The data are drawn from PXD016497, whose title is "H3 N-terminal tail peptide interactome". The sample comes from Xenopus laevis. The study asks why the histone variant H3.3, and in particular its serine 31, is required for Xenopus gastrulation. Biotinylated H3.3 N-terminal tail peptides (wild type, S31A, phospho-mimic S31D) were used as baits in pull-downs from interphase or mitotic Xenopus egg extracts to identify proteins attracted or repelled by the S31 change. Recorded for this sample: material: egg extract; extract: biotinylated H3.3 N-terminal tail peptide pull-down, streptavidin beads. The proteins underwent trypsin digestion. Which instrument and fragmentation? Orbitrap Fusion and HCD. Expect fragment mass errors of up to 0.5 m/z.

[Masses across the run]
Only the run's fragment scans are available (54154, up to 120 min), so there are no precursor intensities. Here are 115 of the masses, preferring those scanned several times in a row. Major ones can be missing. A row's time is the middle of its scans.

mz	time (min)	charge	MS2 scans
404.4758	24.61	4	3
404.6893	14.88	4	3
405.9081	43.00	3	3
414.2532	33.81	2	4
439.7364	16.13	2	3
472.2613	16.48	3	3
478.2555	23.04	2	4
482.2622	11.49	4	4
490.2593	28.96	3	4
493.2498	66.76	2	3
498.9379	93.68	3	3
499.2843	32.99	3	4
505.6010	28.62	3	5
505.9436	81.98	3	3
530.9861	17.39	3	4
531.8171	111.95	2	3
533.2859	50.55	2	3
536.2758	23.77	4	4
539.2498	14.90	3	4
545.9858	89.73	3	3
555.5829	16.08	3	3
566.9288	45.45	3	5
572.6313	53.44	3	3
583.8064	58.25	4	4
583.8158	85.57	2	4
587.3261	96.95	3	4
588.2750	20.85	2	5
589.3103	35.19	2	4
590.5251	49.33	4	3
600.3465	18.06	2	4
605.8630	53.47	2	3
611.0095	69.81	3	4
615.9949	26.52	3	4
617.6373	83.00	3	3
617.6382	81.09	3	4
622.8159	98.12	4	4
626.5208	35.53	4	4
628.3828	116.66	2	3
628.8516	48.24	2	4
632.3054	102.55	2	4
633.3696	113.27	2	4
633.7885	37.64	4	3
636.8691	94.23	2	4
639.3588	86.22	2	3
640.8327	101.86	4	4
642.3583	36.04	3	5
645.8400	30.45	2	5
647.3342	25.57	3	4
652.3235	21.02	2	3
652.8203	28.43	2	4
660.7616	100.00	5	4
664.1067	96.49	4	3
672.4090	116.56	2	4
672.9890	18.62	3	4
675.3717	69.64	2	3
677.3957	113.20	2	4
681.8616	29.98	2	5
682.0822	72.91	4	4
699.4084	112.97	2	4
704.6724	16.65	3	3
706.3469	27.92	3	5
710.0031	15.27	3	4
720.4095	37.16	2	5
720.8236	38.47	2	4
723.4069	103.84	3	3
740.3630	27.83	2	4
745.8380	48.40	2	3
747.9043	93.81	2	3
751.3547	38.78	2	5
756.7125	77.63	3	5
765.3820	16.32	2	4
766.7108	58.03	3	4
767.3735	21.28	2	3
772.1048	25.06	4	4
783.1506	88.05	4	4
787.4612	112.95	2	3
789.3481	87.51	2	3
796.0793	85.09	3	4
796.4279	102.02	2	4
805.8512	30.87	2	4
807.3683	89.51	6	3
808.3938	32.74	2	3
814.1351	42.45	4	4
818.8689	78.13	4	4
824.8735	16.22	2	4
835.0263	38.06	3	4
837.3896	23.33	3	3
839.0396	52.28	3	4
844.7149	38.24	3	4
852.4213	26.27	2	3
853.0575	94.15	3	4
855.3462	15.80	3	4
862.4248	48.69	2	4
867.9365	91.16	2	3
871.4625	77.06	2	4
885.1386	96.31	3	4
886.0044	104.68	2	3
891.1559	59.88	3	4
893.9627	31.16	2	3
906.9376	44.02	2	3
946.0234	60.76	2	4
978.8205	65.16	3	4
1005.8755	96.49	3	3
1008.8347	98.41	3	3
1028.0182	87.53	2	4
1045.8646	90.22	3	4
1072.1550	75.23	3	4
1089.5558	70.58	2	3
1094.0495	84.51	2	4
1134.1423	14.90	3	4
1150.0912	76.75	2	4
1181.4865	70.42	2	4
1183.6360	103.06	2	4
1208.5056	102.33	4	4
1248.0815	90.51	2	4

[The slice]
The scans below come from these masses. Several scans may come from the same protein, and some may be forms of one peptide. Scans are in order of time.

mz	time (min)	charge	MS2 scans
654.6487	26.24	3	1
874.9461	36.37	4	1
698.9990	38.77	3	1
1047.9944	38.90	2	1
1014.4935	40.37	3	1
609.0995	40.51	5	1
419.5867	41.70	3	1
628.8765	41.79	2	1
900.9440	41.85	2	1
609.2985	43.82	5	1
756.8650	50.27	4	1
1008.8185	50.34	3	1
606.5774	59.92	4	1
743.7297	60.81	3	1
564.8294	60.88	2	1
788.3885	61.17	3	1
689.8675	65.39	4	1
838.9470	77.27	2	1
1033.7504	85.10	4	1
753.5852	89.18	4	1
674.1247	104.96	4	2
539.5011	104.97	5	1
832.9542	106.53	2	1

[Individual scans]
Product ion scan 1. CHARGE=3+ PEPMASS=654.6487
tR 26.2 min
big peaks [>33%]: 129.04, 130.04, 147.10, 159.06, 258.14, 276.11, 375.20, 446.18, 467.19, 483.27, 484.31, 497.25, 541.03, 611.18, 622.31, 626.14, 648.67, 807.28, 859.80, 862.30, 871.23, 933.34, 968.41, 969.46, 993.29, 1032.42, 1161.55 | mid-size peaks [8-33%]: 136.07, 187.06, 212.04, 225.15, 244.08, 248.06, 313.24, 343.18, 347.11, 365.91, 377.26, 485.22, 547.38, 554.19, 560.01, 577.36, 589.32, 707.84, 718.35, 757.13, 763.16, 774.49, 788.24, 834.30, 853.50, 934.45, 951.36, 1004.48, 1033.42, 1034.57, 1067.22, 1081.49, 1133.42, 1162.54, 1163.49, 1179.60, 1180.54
Best match: KGVHEAQGWPNMAYGTSK via the M+1 peak
How sure: near certain
From: carbonyl reductase (NADPH) (cbr1.3.L, A0A1L8HCP8)
What each peak is:
- 129.04: y1-H2O
- 136.07: immonium Y
- 147.10: y1
- 159.06: immonium W
- 212.04: b4(2+)
- 276.11: b5(2+)
- 446.18: b12(3+)
- 497.25: b9(2+)
- 622.31: b6
- 626.14: y6
- 757.13: y7
- 807.28: b8
- 871.23: y8
- 951.36: y9-NH3
- 968.41: y9
- 969.46: y9 isotope
- 993.29: b9

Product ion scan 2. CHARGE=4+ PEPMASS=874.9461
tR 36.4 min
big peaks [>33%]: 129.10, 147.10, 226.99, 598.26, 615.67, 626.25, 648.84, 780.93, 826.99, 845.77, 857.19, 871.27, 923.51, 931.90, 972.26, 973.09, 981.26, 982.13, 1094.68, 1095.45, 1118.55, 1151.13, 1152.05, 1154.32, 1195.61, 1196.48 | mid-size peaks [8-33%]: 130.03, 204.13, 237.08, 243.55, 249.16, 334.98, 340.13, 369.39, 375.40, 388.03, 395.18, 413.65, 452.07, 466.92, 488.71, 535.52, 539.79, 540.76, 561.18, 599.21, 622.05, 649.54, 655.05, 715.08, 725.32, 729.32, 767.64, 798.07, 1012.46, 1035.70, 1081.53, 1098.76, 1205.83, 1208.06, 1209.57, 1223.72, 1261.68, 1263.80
Best match: AVVGKQEHQRENGQDVSVPELPSGQTVIGHDGK via the M+1 peak
How sure: very likely
From: Apoptosis regulatory protein Siva (XELAEV_18039747mg, A0A974H8M9)
What each peak is:
- 129.10: y1-H2O
- 147.10: y1
- 204.13: y2
- 413.65: y8(2+)
- 598.26: y12(2+)
- 626.25: y6
- 655.05: y13(2+) or b18(3+)
- 725.32: y7
- 931.90: b17(2+)
- 981.26: b18(2+)
- 1081.53: y11-NH3
- 1094.68: b20(2+)
- 1151.13: b21(2+)
- 1195.61: y12
- 1196.48: y12 isotope

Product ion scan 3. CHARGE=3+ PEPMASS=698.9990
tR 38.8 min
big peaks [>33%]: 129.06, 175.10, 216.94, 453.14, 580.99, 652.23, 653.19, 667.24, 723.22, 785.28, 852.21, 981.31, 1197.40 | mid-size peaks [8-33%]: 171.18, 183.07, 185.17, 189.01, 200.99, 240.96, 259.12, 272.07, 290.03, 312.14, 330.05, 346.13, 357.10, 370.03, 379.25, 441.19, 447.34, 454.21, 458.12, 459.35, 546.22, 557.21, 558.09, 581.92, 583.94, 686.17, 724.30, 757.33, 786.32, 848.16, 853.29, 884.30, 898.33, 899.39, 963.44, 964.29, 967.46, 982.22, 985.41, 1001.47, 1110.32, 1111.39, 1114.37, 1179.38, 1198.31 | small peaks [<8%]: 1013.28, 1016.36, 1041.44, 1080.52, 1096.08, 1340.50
Best match: VEKEEAVISEEEAAQYDR
How sure: near certain
From: SUMO-activating enzyme subunit 1 (sae1, Q8JGT5)
What each peak is:
- 175.10: y1
- 200.99: a2
- 272.07: y2-H2O
- 290.03: y2
- 357.10: b3
- 453.14: y3
- 454.21: y3 isotope
- 458.12: a4
- 580.99: y4
- 581.92: y4 isotope
- 652.23: y5
- 653.19: y5 isotope
- 686.17: b6
- 723.22: y6
- 724.30: y6 isotope
- 757.33: a7
- 785.28: b7
- 786.32: b7 isotope
- 852.21: y7
- 853.29: y7 isotope
- 898.33: b8
- 899.39: b8 isotope
- 981.31: y8
- 982.22: y8 isotope
- 985.41: b9
- 1110.32: y9
- 1111.39: y9 isotope
- 1114.37: b10
- 1179.38: y10-H2O
- 1197.40: y10
- 1198.31: y10 isotope

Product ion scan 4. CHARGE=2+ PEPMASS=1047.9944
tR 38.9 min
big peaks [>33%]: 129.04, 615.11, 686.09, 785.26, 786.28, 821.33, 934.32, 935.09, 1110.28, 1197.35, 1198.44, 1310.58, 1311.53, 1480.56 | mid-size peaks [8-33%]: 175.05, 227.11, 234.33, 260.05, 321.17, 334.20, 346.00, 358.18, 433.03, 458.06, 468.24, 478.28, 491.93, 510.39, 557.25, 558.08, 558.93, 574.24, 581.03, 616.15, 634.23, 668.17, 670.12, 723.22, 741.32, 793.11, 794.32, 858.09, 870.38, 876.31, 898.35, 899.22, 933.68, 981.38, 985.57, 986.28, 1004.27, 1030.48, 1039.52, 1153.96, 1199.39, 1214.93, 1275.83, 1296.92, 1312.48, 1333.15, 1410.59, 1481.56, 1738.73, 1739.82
Same neutral mass as scan 3, at another charge and at about the same time. The peaks in common include that scan's b7, b8, y1, y4, y6, y8, y9 and y10.
Best match: VEKEEAVISEEEAAQYDR
How sure: near certain
From: SUMO-activating enzyme subunit 1 (sae1, Q8JGT5)
What each peak is:
- 175.05: y1
- 458.06: a4
- 468.24: b4-H2O
- 581.03: y4
- 615.11: b5
- 634.23: y5-H2O
- 668.17: b6-H2O
- 686.09: b6
- 723.22: y6
- 741.32: y13(2+)
- 785.26: b7
- 786.28: b7 isotope
- 870.38: a8
- 898.35: b8
- 899.22: b8 isotope
- 934.32: y16(2+)
- 981.38: y8
- 1110.28: y9
- 1197.35: y10
- 1310.58: y11
- 1311.53: y11 isotope
- 1480.56: y13
- 1481.56: y13 isotope
- 1738.73: y15
- 1739.82: y15 isotope

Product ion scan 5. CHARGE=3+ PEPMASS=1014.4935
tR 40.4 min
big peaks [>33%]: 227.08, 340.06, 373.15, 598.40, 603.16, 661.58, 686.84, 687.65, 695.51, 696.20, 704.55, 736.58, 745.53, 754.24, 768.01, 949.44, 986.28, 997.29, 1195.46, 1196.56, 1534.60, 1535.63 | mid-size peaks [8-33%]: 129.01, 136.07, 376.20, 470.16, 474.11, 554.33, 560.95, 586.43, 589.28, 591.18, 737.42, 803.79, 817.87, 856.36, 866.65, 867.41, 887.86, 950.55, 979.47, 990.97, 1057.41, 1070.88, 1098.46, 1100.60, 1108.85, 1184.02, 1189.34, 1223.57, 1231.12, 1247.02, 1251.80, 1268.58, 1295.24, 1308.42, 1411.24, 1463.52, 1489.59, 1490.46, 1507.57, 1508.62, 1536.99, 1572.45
Best match: QEHQRENGQDVSVPELPSGQTVIGHDGK
How sure: very likely
From: Apoptosis regulatory protein Siva (XELAEV_18039747mg, A0A974H8M9)
What each peak is:
- 129.01: y1-H2O
- 340.06: b5(2+)
- 554.33: b9(2+)
- 598.40: y12(2+)
- 661.58: b11(2+)
- 745.53: y22(3+)
- 754.24: b13(2+)
- 768.01: y15(2+)
- 817.87: y16(2+)
- 867.41: b15(2+)
- 979.47: b8
- 1098.46: y11
- 1195.46: y12
- 1196.56: y12 isotope
- 1308.42: y13
- 1489.59: b13-H2O
- 1490.46: b13-NH3
- 1507.57: b13
- 1508.62: b13 isotope
- 1534.60: y15
- 1535.63: y15 isotope

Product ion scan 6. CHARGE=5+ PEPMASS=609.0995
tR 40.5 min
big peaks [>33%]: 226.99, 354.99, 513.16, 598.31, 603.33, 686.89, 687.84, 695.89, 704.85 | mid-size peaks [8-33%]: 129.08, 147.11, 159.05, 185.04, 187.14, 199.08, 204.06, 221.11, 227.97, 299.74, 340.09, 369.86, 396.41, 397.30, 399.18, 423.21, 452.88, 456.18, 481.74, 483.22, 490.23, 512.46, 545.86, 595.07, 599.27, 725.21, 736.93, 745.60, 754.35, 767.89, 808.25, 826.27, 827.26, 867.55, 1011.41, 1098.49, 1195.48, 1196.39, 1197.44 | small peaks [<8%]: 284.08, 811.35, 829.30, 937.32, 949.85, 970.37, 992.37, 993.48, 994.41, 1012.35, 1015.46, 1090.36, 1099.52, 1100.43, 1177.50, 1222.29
Same neutral mass as scan 5, in a different charge state and at about the same time. The peaks in common include that scan's b5(2+), b13(2+), b15(2+), y11, y12, y12(2+), y15(2+) and y22(3+).
Best match: QEHQRENGQDVSVPELPSGQTVIGHDGK
How sure: near certain
From: Apoptosis regulatory protein Siva (XELAEV_18039747mg, A0A974H8M9)
What each peak is:
- 129.08: y1-H2O
- 147.11: y1
- 204.06: y2
- 340.09: b5(2+)
- 456.18: y4
- 490.23: b8(2+)
- 512.46: y15(3+)
- 513.16: y5
- 598.31: y12(2+)
- 704.85: b12(2+)
- 725.21: y7
- 745.60: y22(3+)
- 754.35: b13(2+)
- 767.89: y15(2+)
- 808.25: b6
- 826.27: y8
- 827.26: y8 isotope
- 867.55: b15(2+)
- 937.32: y9-NH3
- 993.48: y10-H2O
- 1011.41: y10
- 1012.35: y10 isotope
- 1090.36: b9-NH3
- 1098.49: y11
- 1177.50: y12-H2O
- 1195.48: y12
- 1222.29: b10

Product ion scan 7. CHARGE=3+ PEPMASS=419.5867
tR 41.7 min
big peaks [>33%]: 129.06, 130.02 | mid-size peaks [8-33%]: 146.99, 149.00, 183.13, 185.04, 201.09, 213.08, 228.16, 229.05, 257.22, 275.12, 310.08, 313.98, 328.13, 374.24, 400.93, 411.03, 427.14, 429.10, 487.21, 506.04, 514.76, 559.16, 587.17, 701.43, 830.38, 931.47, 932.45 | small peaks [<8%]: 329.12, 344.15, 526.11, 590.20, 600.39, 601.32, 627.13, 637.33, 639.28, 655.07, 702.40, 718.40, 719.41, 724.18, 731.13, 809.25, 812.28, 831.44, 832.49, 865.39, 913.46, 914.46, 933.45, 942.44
Best match: IDPTETILVKK
How sure: near certain
From: SUMO-activating enzyme subunit 1 (sae1, Q8JGT5)
What each peak is:
- 129.06: y1-H2O
- 146.99: y1
- 201.09: a2
- 229.05: b2
- 275.12: y2
- 374.24: y3
- 427.14: b4
- 487.21: y4
- 514.76: y9(2+)
- 600.39: y5
- 601.32: y5 isotope
- 639.28: b6-H2O
- 701.43: y6
- 702.40: y6 isotope
- 830.38: y7
- 831.44: y7 isotope
- 865.39: b8-H2O
- 913.46: y8-H2O
- 931.47: y8

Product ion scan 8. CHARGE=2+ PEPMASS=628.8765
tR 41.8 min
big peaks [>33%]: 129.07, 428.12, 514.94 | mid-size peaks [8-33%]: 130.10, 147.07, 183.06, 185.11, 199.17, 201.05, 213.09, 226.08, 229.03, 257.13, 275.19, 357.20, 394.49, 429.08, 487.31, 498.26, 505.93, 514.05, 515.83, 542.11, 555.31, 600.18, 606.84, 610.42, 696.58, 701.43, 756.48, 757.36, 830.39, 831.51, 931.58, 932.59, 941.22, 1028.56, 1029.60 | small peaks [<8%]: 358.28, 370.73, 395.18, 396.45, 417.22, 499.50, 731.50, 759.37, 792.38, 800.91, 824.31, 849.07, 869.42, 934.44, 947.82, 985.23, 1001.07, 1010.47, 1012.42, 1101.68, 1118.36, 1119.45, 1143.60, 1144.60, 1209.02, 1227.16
The same neutral mass as scan 7, at another charge and at about the same time. Shared peaks include scan 7's b2, y1, y2, y4, y6, y7, y8 and y9(2+).
Best match: IDPTETILVKK
How sure: near certain
From: SUMO-activating enzyme subunit 1 (sae1, Q8JGT5)
What each peak is:
- 129.07: y1-H2O
- 147.07: y1
- 201.05: a2
- 229.03: b2
- 257.13: y2-H2O
- 275.19: y2
- 357.20: y3-NH3
- 487.31: y4
- 505.93: y9-H2O(2+)
- 514.94: y9(2+)
- 701.43: y6
- 830.39: y7
- 831.51: y7 isotope
- 931.58: y8
- 932.59: y8 isotope
- 1028.56: y9
- 1029.60: y9 isotope
- 1143.60: y10

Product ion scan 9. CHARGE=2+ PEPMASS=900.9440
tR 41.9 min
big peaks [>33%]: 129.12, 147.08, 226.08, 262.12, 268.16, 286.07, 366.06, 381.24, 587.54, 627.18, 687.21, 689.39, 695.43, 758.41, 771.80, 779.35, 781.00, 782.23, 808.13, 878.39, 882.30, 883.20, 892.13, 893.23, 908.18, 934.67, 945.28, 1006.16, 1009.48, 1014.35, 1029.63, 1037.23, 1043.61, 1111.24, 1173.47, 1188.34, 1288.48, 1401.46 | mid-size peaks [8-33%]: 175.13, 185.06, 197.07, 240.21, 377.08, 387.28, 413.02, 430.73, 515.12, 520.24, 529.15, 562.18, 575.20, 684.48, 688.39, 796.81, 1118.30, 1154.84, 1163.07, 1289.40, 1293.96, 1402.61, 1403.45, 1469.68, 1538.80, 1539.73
Best match: ALTLLDHEQVSSEDSR via the M+1 peak
How sure: near certain
From: SUMO-activating enzyme subunit 1 (sae1, Q8JGT5)
What each peak is:
- 175.13: y1
- 185.06: b2
- 262.12: y2
- 268.16: b3-H2O
- 286.07: b3
- 377.08: y3
- 381.24: b4-H2O
- 627.18: b6
- 779.35: y7
- 1173.47: y10
- 1288.48: y11
- 1289.40: y11 isotope
- 1401.46: y12
- 1402.61: y12 isotope
- 1538.80: b14
- 1539.73: b14 isotope

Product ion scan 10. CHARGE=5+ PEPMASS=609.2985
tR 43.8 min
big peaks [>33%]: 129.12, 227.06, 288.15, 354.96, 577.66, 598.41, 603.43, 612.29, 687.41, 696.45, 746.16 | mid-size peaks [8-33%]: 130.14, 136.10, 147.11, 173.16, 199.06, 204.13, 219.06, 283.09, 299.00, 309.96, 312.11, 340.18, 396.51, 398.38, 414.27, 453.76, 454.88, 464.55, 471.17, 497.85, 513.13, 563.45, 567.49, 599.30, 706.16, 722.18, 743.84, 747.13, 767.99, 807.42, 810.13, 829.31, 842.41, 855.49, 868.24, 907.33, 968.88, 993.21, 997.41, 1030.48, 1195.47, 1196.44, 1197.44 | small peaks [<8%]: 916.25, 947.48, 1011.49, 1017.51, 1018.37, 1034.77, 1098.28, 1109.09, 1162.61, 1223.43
Best match: QEHQREN[+0.9840]GQDVSVPELPSGQTVIGHDGK
How sure: toss-up
Next best: Q[+0.9840]EHQRENGQDVSVPELPSGQTVIGHDGK - long shot; QEHQRENGQ[+0.9840]DVSVPELPSGQTVIGHDGK - long shot
The doubt is over which residue is modified.
From: Apoptosis regulatory protein Siva (XELAEV_18039747mg, A0A974H8M9)
What each peak is under the best match:
- 129.12: y1-H2O
- 147.11: y1
- 204.13: y2
- 340.18: b5(2+)
- 513.13: y5
- 598.41: y12(2+)
- 612.29: b10(2+)
- 767.99: y15(2+)
- 868.24: b15(2+)
- 1011.49: y10
- 1098.28: y11
- 1195.47: y12
- 1196.44: y12 isotope
- 1223.43: b10

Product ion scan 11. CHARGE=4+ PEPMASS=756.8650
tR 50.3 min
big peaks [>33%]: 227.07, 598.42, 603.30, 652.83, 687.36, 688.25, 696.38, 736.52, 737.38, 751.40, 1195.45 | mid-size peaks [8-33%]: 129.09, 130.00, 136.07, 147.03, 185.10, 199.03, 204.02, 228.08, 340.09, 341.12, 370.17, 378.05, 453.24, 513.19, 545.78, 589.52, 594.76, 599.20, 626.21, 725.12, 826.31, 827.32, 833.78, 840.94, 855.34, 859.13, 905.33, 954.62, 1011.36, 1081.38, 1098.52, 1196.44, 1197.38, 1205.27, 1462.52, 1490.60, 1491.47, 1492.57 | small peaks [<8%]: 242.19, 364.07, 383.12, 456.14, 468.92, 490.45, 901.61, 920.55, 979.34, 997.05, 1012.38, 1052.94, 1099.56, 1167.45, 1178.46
Against scan 5, the neutral mass is about 17.03 Da lighter. Recurring here: that scan's y11, y12 and y12(2+). Moved by the same mass, divided by the ion's charge: that scan's b9(2+) to 545.78, b11(2+) to 652.83, b13 to 1490.60, b15(2+) to 859.13.
Best match: [-17.0265]-QEHQRENGQDVSVPELPSGQTVIGHDGK
How sure: near certain
From: Apoptosis regulatory protein Siva (XELAEV_18039747mg, A0A974H8M9)
What each peak is:
- 129.09: y1-H2O
- 147.03: y1
- 204.02: y2
- 378.05: b3
- 453.24: b7(2+)
- 456.14: y4
- 513.19: y5
- 545.78: b9(2+)
- 598.42: y12(2+)
- 603.30: b10(2+)
- 626.21: y6
- 652.83: b11(2+)
- 696.38: b12(2+)
- 725.12: y7
- 826.31: y8
- 859.13: b15(2+)
- 901.61: y18-H2O(2+)
- 905.33: b7
- 1011.36: y10
- 1012.38: y10 isotope
- 1081.38: y11-NH3
- 1098.52: y11
- 1099.56: y11 isotope
- 1178.46: y12-NH3
- 1195.45: y12
- 1196.44: y12 isotope
- 1205.27: b10
- 1462.52: a13
- 1490.60: b13

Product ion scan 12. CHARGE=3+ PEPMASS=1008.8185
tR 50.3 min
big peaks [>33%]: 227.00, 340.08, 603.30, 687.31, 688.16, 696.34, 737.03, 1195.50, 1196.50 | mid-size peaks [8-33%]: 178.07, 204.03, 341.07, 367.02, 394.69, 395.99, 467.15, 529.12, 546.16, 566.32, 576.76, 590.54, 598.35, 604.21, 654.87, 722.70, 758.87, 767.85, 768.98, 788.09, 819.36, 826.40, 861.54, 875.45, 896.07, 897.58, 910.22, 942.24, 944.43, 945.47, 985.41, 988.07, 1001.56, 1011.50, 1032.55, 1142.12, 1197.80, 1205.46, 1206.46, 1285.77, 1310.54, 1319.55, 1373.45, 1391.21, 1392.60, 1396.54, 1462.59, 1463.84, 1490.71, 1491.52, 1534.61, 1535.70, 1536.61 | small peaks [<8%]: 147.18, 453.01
Same neutral mass as scan 11, in a different charge state and at about the same time. Shared peaks include scan 11's b12(2+), b13, y1, y2, y8, y10, y12 and y12(2+).
Best match: [-17.0265]-QEHQRENGQDVSVPELPSGQTVIGHDGK
How sure: very likely
From: Apoptosis regulatory protein Siva (XELAEV_18039747mg, A0A974H8M9)
What each peak is:
- 147.18: y1
- 204.03: y2
- 453.01: b7(2+)
- 598.35: y12(2+)
- 603.30: b10(2+)
- 654.87: y13(2+)
- 696.34: b12(2+)
- 758.87: y15-H2O(2+)
- 767.85: y15(2+)
- 826.40: y8
- 910.22: y18(2+)
- 944.43: b8-H2O
- 1011.50: y10
- 1195.50: y12
- 1196.50: y12 isotope
- 1205.46: b10
- 1206.46: b10 isotope
- 1373.45: b12-H2O
- 1392.60: y26(2+)
- 1462.59: a13
- 1490.71: b13
- 1534.61: y15
- 1535.70: y15 isotope

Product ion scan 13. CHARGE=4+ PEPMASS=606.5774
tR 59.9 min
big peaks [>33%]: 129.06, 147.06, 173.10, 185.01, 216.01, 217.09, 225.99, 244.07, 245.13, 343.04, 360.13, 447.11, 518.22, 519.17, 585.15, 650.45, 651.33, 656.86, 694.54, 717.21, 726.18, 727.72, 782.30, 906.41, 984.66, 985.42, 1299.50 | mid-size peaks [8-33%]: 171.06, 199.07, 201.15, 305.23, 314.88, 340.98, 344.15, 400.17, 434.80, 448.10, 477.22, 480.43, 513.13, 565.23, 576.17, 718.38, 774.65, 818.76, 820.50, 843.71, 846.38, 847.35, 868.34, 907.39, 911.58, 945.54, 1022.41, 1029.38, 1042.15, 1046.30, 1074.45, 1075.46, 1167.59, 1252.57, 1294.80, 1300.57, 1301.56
Best match: NEVLGVGDVKLPKEVEAQASGAGR
How sure: near certain
From: Testin (tes, Q7ZXE9)
What each peak is:
- 216.01: a2
- 225.99: b2-H2O
- 244.07: b2
- 343.04: b3
- 360.13: y4
- 447.11: y5
- 448.10: y5 isotope
- 513.13: b5
- 518.22: y6
- 650.45: y13(2+)
- 656.86: y20(3+)
- 694.54: y21(3+)
- 717.21: y8
- 820.50: y16(2+)
- 846.38: y9
- 906.41: y18(2+)
- 984.66: y20(2+)
- 1074.45: y11
- 1075.46: y11 isotope
- 1299.50: y13
- 1300.57: y13 isotope

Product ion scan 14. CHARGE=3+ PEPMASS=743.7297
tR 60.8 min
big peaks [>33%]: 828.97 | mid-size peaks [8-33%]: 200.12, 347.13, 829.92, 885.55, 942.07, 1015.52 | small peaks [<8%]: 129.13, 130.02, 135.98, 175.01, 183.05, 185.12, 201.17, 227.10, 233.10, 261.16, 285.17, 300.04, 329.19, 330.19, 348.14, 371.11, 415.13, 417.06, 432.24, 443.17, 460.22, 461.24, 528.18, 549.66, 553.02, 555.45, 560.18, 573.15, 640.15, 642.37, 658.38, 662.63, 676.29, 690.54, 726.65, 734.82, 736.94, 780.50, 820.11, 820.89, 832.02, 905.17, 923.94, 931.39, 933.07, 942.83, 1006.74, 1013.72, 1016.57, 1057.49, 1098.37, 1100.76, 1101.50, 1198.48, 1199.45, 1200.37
Best match: AQFLIPSGSLGQNRAEASLNR
How sure: near certain
From: SUMO-activating enzyme subunit 1 (sae1, Q8JGT5)
What each peak is:
- 175.01: y1
- 183.05: b2-NH3
- 200.12: b2
- 347.13: b3
- 432.24: a4
- 460.22: b4
- 461.24: b4 isotope
- 553.02: y16(3+)
- 555.45: b5-H2O
- 736.94: y14(2+)
- 780.50: y15(2+)
- 828.97: y16(2+)
- 885.55: y17(2+)
- 933.07: y18-H2O(2+)
- 942.07: y18(2+)
- 1015.52: y19(2+)

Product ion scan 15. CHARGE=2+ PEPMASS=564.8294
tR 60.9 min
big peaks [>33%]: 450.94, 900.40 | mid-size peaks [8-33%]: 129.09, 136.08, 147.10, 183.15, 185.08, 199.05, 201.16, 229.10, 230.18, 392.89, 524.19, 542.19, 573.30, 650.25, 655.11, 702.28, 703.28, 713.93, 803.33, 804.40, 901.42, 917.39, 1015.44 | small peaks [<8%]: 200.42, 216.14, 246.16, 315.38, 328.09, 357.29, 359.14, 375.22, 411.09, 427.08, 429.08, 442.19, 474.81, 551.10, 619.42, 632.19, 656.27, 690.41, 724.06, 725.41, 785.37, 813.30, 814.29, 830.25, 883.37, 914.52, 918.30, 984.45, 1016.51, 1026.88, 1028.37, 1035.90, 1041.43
Compared with scan 7, this peptide measures about 128.09 Da lighter. The peaks in common include that scan's b2, b4 and y1. Moved by the same mass: that scan's y3 to 246.16 (y2 here), y4 to 359.14 (y3 here), y6 to 573.30 (y5 here), y7 to 702.28 (y6 here), y8 to 803.33 (y7 here).
Best match: IDPTETILVK
How sure: near certain
From: SUMO-activating enzyme subunit 1 (sae1, Q8JGT5)
What each peak is:
- 129.09: y1-H2O
- 147.10: y1
- 201.16: a2
- 229.10: b2
- 246.16: y2
- 359.14: y3
- 427.08: b4
- 450.94: y8(2+)
- 573.30: y5
- 702.28: y6
- 785.37: y7-H2O
- 803.33: y7
- 804.40: y7 isotope
- 900.40: y8
- 901.42: y8 isotope
- 1015.44: y9
- 1016.51: y9 isotope

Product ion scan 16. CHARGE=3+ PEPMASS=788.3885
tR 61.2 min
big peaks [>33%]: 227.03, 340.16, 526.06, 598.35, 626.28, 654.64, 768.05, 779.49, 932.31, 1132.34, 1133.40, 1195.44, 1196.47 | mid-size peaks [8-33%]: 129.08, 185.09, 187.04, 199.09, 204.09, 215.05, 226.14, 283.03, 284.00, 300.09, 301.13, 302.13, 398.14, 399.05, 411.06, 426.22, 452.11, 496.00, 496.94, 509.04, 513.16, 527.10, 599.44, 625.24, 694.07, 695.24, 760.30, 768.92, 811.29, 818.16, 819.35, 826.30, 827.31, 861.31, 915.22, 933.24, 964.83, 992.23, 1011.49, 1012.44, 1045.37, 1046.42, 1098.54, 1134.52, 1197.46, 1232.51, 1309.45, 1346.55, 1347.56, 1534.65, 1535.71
Against scan 5, this peptide measures about 678.32 Da lighter. The peaks in common include that scan's y11, y12, y12(2+), y15 and y15(2+).
Best match: ENGQDVSVPELPSGQTVIGHDGK
How sure: near certain
From: Apoptosis regulatory protein Siva (XELAEV_18039747mg, A0A974H8M9)
What each peak is:
- 129.08: y1-H2O
- 187.04: y2-NH3
- 204.09: y2
- 226.14: b2-H2O
- 227.03: b2-NH3
- 283.03: b3-H2O
- 284.00: b3-NH3
- 302.13: y3-NH3
- 411.06: b4-H2O
- 513.16: y5
- 526.06: b5-H2O
- 527.10: b5-H2O isotope
- 598.35: y12(2+)
- 625.24: b6-H2O
- 626.28: y6
- 654.64: y13(2+)
- 760.30: b15-H2O(2+)
- 768.05: y15(2+)
- 826.30: y8
- 861.31: y17(2+)
- 1011.49: y10
- 1098.54: y11
- 1195.44: y12
- 1196.47: y12 isotope
- 1534.65: y15

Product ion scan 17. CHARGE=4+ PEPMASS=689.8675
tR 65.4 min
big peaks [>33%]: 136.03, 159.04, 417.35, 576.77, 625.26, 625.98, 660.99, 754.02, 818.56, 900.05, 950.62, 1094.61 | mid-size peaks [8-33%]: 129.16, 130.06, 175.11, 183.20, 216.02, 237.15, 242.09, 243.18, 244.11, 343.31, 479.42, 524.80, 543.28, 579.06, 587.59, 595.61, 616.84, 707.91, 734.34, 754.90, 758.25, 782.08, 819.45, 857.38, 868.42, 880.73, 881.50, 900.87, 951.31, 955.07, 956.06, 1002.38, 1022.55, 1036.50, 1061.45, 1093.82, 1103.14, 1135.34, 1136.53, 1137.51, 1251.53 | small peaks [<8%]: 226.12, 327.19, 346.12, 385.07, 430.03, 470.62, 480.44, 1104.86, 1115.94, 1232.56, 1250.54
Best match: KDVSINTVTYEWAPPVQNQALARR
How sure: near certain
From: Testin (tes, Q7ZXE9)
What each peak is:
- 136.03: immonium Y
- 159.04: immonium W
- 175.11: y1
- 216.02: a2 or b4(2+)
- 226.12: b2-H2O
- 343.31: b3
- 543.28: b5
- 576.77: y10(2+)
- 625.26: y11(2+)
- 625.98: b11(2+)
- 660.99: y12(2+)
- 754.02: y13(2+)
- 758.25: b7
- 818.56: y14(2+)
- 857.38: b8
- 900.05: y15(2+)
- 950.62: y16(2+)
- 956.06: b17-H2O(2+)
- 1250.54: b11

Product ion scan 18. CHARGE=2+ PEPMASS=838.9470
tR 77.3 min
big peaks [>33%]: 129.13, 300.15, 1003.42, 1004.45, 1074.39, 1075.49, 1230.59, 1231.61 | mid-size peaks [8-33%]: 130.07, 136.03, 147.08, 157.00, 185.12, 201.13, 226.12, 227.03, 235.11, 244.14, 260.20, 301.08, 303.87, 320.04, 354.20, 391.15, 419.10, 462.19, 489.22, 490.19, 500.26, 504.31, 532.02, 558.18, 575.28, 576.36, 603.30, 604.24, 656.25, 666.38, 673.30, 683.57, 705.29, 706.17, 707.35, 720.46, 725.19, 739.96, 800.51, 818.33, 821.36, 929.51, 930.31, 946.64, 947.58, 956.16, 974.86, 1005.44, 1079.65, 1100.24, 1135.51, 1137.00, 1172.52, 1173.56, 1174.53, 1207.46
Best match: LADFGVAGQLTDTQIK
How sure: near certain
From: Serine/threonine-protein kinase 26 (stk26.L, A0A8J0TJL1)
What each peak is:
- 129.13: y1-H2O
- 147.08: y1
- 157.00: a2
- 185.12: b2
- 260.20: y2
- 300.15: b3
- 419.10: a4
- 489.22: y4
- 504.31: b5
- 575.28: a6
- 603.30: b6
- 604.24: y5
- 656.25: b7-H2O
- 705.29: y6
- 818.33: y7
- 1003.42: y9
- 1004.45: y9 isotope
- 1074.39: y10
- 1075.49: y10 isotope
- 1173.56: y11
- 1174.53: y11 isotope
- 1230.59: y12

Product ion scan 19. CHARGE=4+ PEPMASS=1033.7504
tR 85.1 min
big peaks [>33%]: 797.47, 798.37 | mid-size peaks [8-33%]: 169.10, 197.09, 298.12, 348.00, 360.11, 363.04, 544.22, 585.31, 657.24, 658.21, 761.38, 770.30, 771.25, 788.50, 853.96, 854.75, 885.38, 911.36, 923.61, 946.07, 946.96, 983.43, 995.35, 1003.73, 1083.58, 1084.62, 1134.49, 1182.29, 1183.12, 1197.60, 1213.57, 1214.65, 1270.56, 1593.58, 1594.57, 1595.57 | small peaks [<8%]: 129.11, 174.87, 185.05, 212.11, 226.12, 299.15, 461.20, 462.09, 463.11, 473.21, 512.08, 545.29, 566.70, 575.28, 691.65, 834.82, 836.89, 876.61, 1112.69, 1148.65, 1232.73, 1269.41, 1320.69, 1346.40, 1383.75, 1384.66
Best match: TDMAGPNAPKSPDEGAETPVYLALLPNNADSPHGELVSEK
How sure: very likely
From: carbonyl reductase (NADPH) (cbr1.3.L, A0A1L8HCP8)
What each peak is:
- 129.11: y1-H2O
- 348.00: b3
- 363.04: y3
- 575.28: y5
- 691.65: y13(2+)
- 761.38: y7
- 770.30: b16(2+)
- 797.47: y15(2+)
- 834.82: b17(2+)
- 853.96: y16(2+)
- 885.38: b18(2+)
- 946.07: y18(2+)
- 983.43: b10 or b20(2+)
- 995.35: y9
- 1112.69: b22-H2O(2+)
- 1182.29: y22(2+)
- 1197.60: y11
- 1213.57: b24(2+)
- 1270.56: b25(2+)
- 1593.58: y15
- 1594.57: y15 isotope

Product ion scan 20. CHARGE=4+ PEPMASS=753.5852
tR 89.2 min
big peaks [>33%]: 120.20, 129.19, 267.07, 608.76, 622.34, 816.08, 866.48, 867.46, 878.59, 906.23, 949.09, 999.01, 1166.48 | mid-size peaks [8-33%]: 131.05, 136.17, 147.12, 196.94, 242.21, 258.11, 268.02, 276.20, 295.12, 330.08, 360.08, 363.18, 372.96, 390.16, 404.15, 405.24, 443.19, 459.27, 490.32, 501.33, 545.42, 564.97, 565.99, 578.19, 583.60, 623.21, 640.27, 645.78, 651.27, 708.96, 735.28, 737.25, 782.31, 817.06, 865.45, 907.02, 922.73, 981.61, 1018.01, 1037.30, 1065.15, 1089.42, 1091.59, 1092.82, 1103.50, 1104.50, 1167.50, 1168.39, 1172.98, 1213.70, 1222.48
Best match: FFTGDVYGYHGSMFADLGEHEFVEEK
How sure: near certain
From: SUMO-activating enzyme subunit 1 (sae1, Q8JGT5)
What each peak is:
- 120.20: immonium F
- 129.19: y1-H2O
- 136.17: immonium Y
- 147.12: y1
- 258.11: y2-H2O
- 267.07: a2
- 276.20: y2
- 295.12: b2
- 459.27: y7(2+)
- 608.76: y10(2+)
- 651.27: y5
- 981.61: y17(2+)
- 1091.59: y19(2+)
- 1103.50: y9
- 1104.50: y9 isotope
- 1172.98: y20(2+)
- 1213.70: y21-H2O(2+)
- 1222.48: y21(2+)

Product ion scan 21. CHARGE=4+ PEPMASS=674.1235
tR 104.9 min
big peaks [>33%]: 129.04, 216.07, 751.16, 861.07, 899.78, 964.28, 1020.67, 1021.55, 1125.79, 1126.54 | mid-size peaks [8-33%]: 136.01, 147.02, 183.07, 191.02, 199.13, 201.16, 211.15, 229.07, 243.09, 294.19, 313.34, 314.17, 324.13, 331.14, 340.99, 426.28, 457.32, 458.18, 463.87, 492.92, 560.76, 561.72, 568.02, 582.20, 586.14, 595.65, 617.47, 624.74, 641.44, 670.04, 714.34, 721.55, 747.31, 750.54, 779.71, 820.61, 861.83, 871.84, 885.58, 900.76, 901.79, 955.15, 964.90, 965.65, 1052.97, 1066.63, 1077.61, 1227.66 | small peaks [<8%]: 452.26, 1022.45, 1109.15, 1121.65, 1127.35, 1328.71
Best match: IDSKPLLEGTTLRVEDLVKEYFK
How sure: near certain
From: Double-strand break repair protein MRE11 (mre11, Q9W6K1)
What each peak is:
- 129.04: y1-H2O
- 136.01: immonium Y
- 147.02: y1
- 201.16: a2
- 211.15: b2-H2O
- 229.07: b2
- 294.19: y2
- 426.28: b4-H2O
- 457.32: y3
- 463.87: y7(2+)
- 586.14: y4
- 714.34: y5
- 751.16: y19(3+)
- 820.61: y13(2+)
- 861.07: y22(3+)
- 899.78: y15(2+)
- 955.15: y16-H2O(2+)
- 964.28: y16(2+)
- 1020.67: y17(2+)
- 1125.79: y19(2+)

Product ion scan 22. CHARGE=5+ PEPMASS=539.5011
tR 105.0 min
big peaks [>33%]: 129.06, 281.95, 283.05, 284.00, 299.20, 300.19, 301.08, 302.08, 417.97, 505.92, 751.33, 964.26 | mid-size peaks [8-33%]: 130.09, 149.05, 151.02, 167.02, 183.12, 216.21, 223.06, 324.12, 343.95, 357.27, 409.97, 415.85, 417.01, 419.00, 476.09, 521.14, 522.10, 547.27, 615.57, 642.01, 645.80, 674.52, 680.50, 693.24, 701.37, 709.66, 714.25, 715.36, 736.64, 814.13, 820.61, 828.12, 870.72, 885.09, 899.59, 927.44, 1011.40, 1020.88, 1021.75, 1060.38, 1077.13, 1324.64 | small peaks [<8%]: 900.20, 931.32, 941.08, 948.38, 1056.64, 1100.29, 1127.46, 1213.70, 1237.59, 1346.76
The same neutral mass as scan 21, at another charge and at about the same time. Shared peaks include that scan's y5, y13(2+), y15(2+), y16(2+) and y17(2+).
Best match: IDSKPLLEGTTLRVEDLVKEYFK
How sure: near certain
From: Double-strand break repair protein MRE11 (mre11, Q9W6K1)
What each peak is:
- 129.06: y1-H2O
- 223.06: b4(2+)
- 476.09: y11(3+) or b13(3+)
- 714.25: y5
- 715.36: y5 isotope
- 820.61: y13(2+)
- 899.59: y15(2+)
- 941.08: b17(2+)
- 964.26: y16(2+)
- 1020.88: y17(2+)
- 1077.13: y18(2+)

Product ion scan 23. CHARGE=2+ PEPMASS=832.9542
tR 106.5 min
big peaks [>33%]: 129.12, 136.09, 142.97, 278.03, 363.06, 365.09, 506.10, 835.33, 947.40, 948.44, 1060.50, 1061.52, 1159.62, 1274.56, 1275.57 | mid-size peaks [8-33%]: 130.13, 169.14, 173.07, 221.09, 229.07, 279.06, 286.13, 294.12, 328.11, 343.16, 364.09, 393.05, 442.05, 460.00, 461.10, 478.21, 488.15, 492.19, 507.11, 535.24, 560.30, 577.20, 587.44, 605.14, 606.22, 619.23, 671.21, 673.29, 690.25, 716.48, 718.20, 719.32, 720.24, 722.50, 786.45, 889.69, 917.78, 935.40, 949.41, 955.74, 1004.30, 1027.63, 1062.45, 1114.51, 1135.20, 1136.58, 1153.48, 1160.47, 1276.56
Best match: YGGIDVLINNAGIAFK
How sure: near certain
From: carbonyl reductase (NADPH) (cbr1.3.L, A0A1L8HCP8)
What each peak is:
- 221.09: b2
- 278.03: b3
- 294.12: y2
- 363.06: a4
- 365.09: y3
- 478.21: y4
- 488.15: b5-H2O
- 506.10: b5
- 535.24: y5
- 577.20: a6
- 605.14: b6
- 606.22: y6
- 690.25: a7
- 718.20: b7
- 720.24: y7
- 947.40: y9
- 948.44: y9 isotope
- 1060.50: y10
- 1061.52: y10 isotope
- 1159.62: y11
- 1160.47: y11 isotope
- 1274.56: y12
- 1275.57: y12 isotope

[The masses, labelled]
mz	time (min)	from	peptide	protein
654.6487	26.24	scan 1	KGVHEAQGWPNMAYGTSK via the M+1 peak	cbr1.3.L
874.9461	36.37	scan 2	AVVGKQEHQRENGQDVSVPELPSGQTVIGHDGK via the M+1 peak	Apoptosis regulatory protein Siva (A0A974H8M9)
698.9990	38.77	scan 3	VEKEEAVISEEEAAQYDR	sae1
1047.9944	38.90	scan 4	VEKEEAVISEEEAAQYDR	sae1
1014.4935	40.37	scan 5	QEHQRENGQDVSVPELPSGQTVIGHDGK	Apoptosis regulatory protein Siva (A0A974H8M9)
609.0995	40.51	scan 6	QEHQRENGQDVSVPELPSGQTVIGHDGK	Apoptosis regulatory protein Siva (A0A974H8M9)
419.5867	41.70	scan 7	IDPTETILVKK	sae1
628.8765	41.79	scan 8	IDPTETILVKK	sae1
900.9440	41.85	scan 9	ALTLLDHEQVSSEDSR via the M+1 peak	sae1
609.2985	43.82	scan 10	QEHQREN[+0.9840]GQDVSVPELPSGQTVIGHDGK (site uncertain)	Apoptosis regulatory protein Siva (A0A974H8M9)
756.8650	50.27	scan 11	[-17.0265]-QEHQRENGQDVSVPELPSGQTVIGHDGK	Apoptosis regulatory protein Siva (A0A974H8M9)
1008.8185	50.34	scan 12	[-17.0265]-QEHQRENGQDVSVPELPSGQTVIGHDGK	Apoptosis regulatory protein Siva (A0A974H8M9)
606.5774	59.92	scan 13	NEVLGVGDVKLPKEVEAQASGAGR	tes
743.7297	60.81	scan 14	AQFLIPSGSLGQNRAEASLNR	sae1
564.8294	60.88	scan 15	IDPTETILVK	sae1
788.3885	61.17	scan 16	ENGQDVSVPELPSGQTVIGHDGK	Apoptosis regulatory protein Siva (A0A974H8M9)
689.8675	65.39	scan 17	KDVSINTVTYEWAPPVQNQALARR	tes
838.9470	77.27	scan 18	LADFGVAGQLTDTQIK	stk26.L
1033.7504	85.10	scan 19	TDMAGPNAPKSPDEGAETPVYLALLPNNADSPHGELVSEK	cbr1.3.L
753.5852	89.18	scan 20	FFTGDVYGYHGSMFADLGEHEFVEEK	sae1
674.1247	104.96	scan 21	IDSKPLLEGTTLRVEDLVKEYFK	mre11
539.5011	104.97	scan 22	IDSKPLLEGTTLRVEDLVKEYFK	mre11
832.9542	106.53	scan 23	YGGIDVLINNAGIAFK	cbr1.3.L

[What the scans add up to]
- Scans 1, 19 and 23: 3 peptides of carbonyl reductase (NADPH) (cbr1.3.L, A0A1L8HCP8). These scans cover residues 81-96, 181-198 and 233-272 of its 277 residues.
- Scans 2, 5, 6, 10, 11, 12 and 16: 3 peptides of Apoptosis regulatory protein Siva (XELAEV_18039747mg, A0A974H8M9). These scans cover residues 52-84 of its 174 residues.
- Scans 3, 4, 7, 8, 9, 14, 15 and 20: 6 peptides of SUMO-activating enzyme subunit 1 (sae1, Q8JGT5). These scans cover residues 2-19, 60-96, 151-176 and 197-207 of its 344 residues.
- Scans 13 and 17: 2 peptides of Testin (tes, Q7ZXE9). These scans cover residues 102-125 and 184-207 of its 422 residues.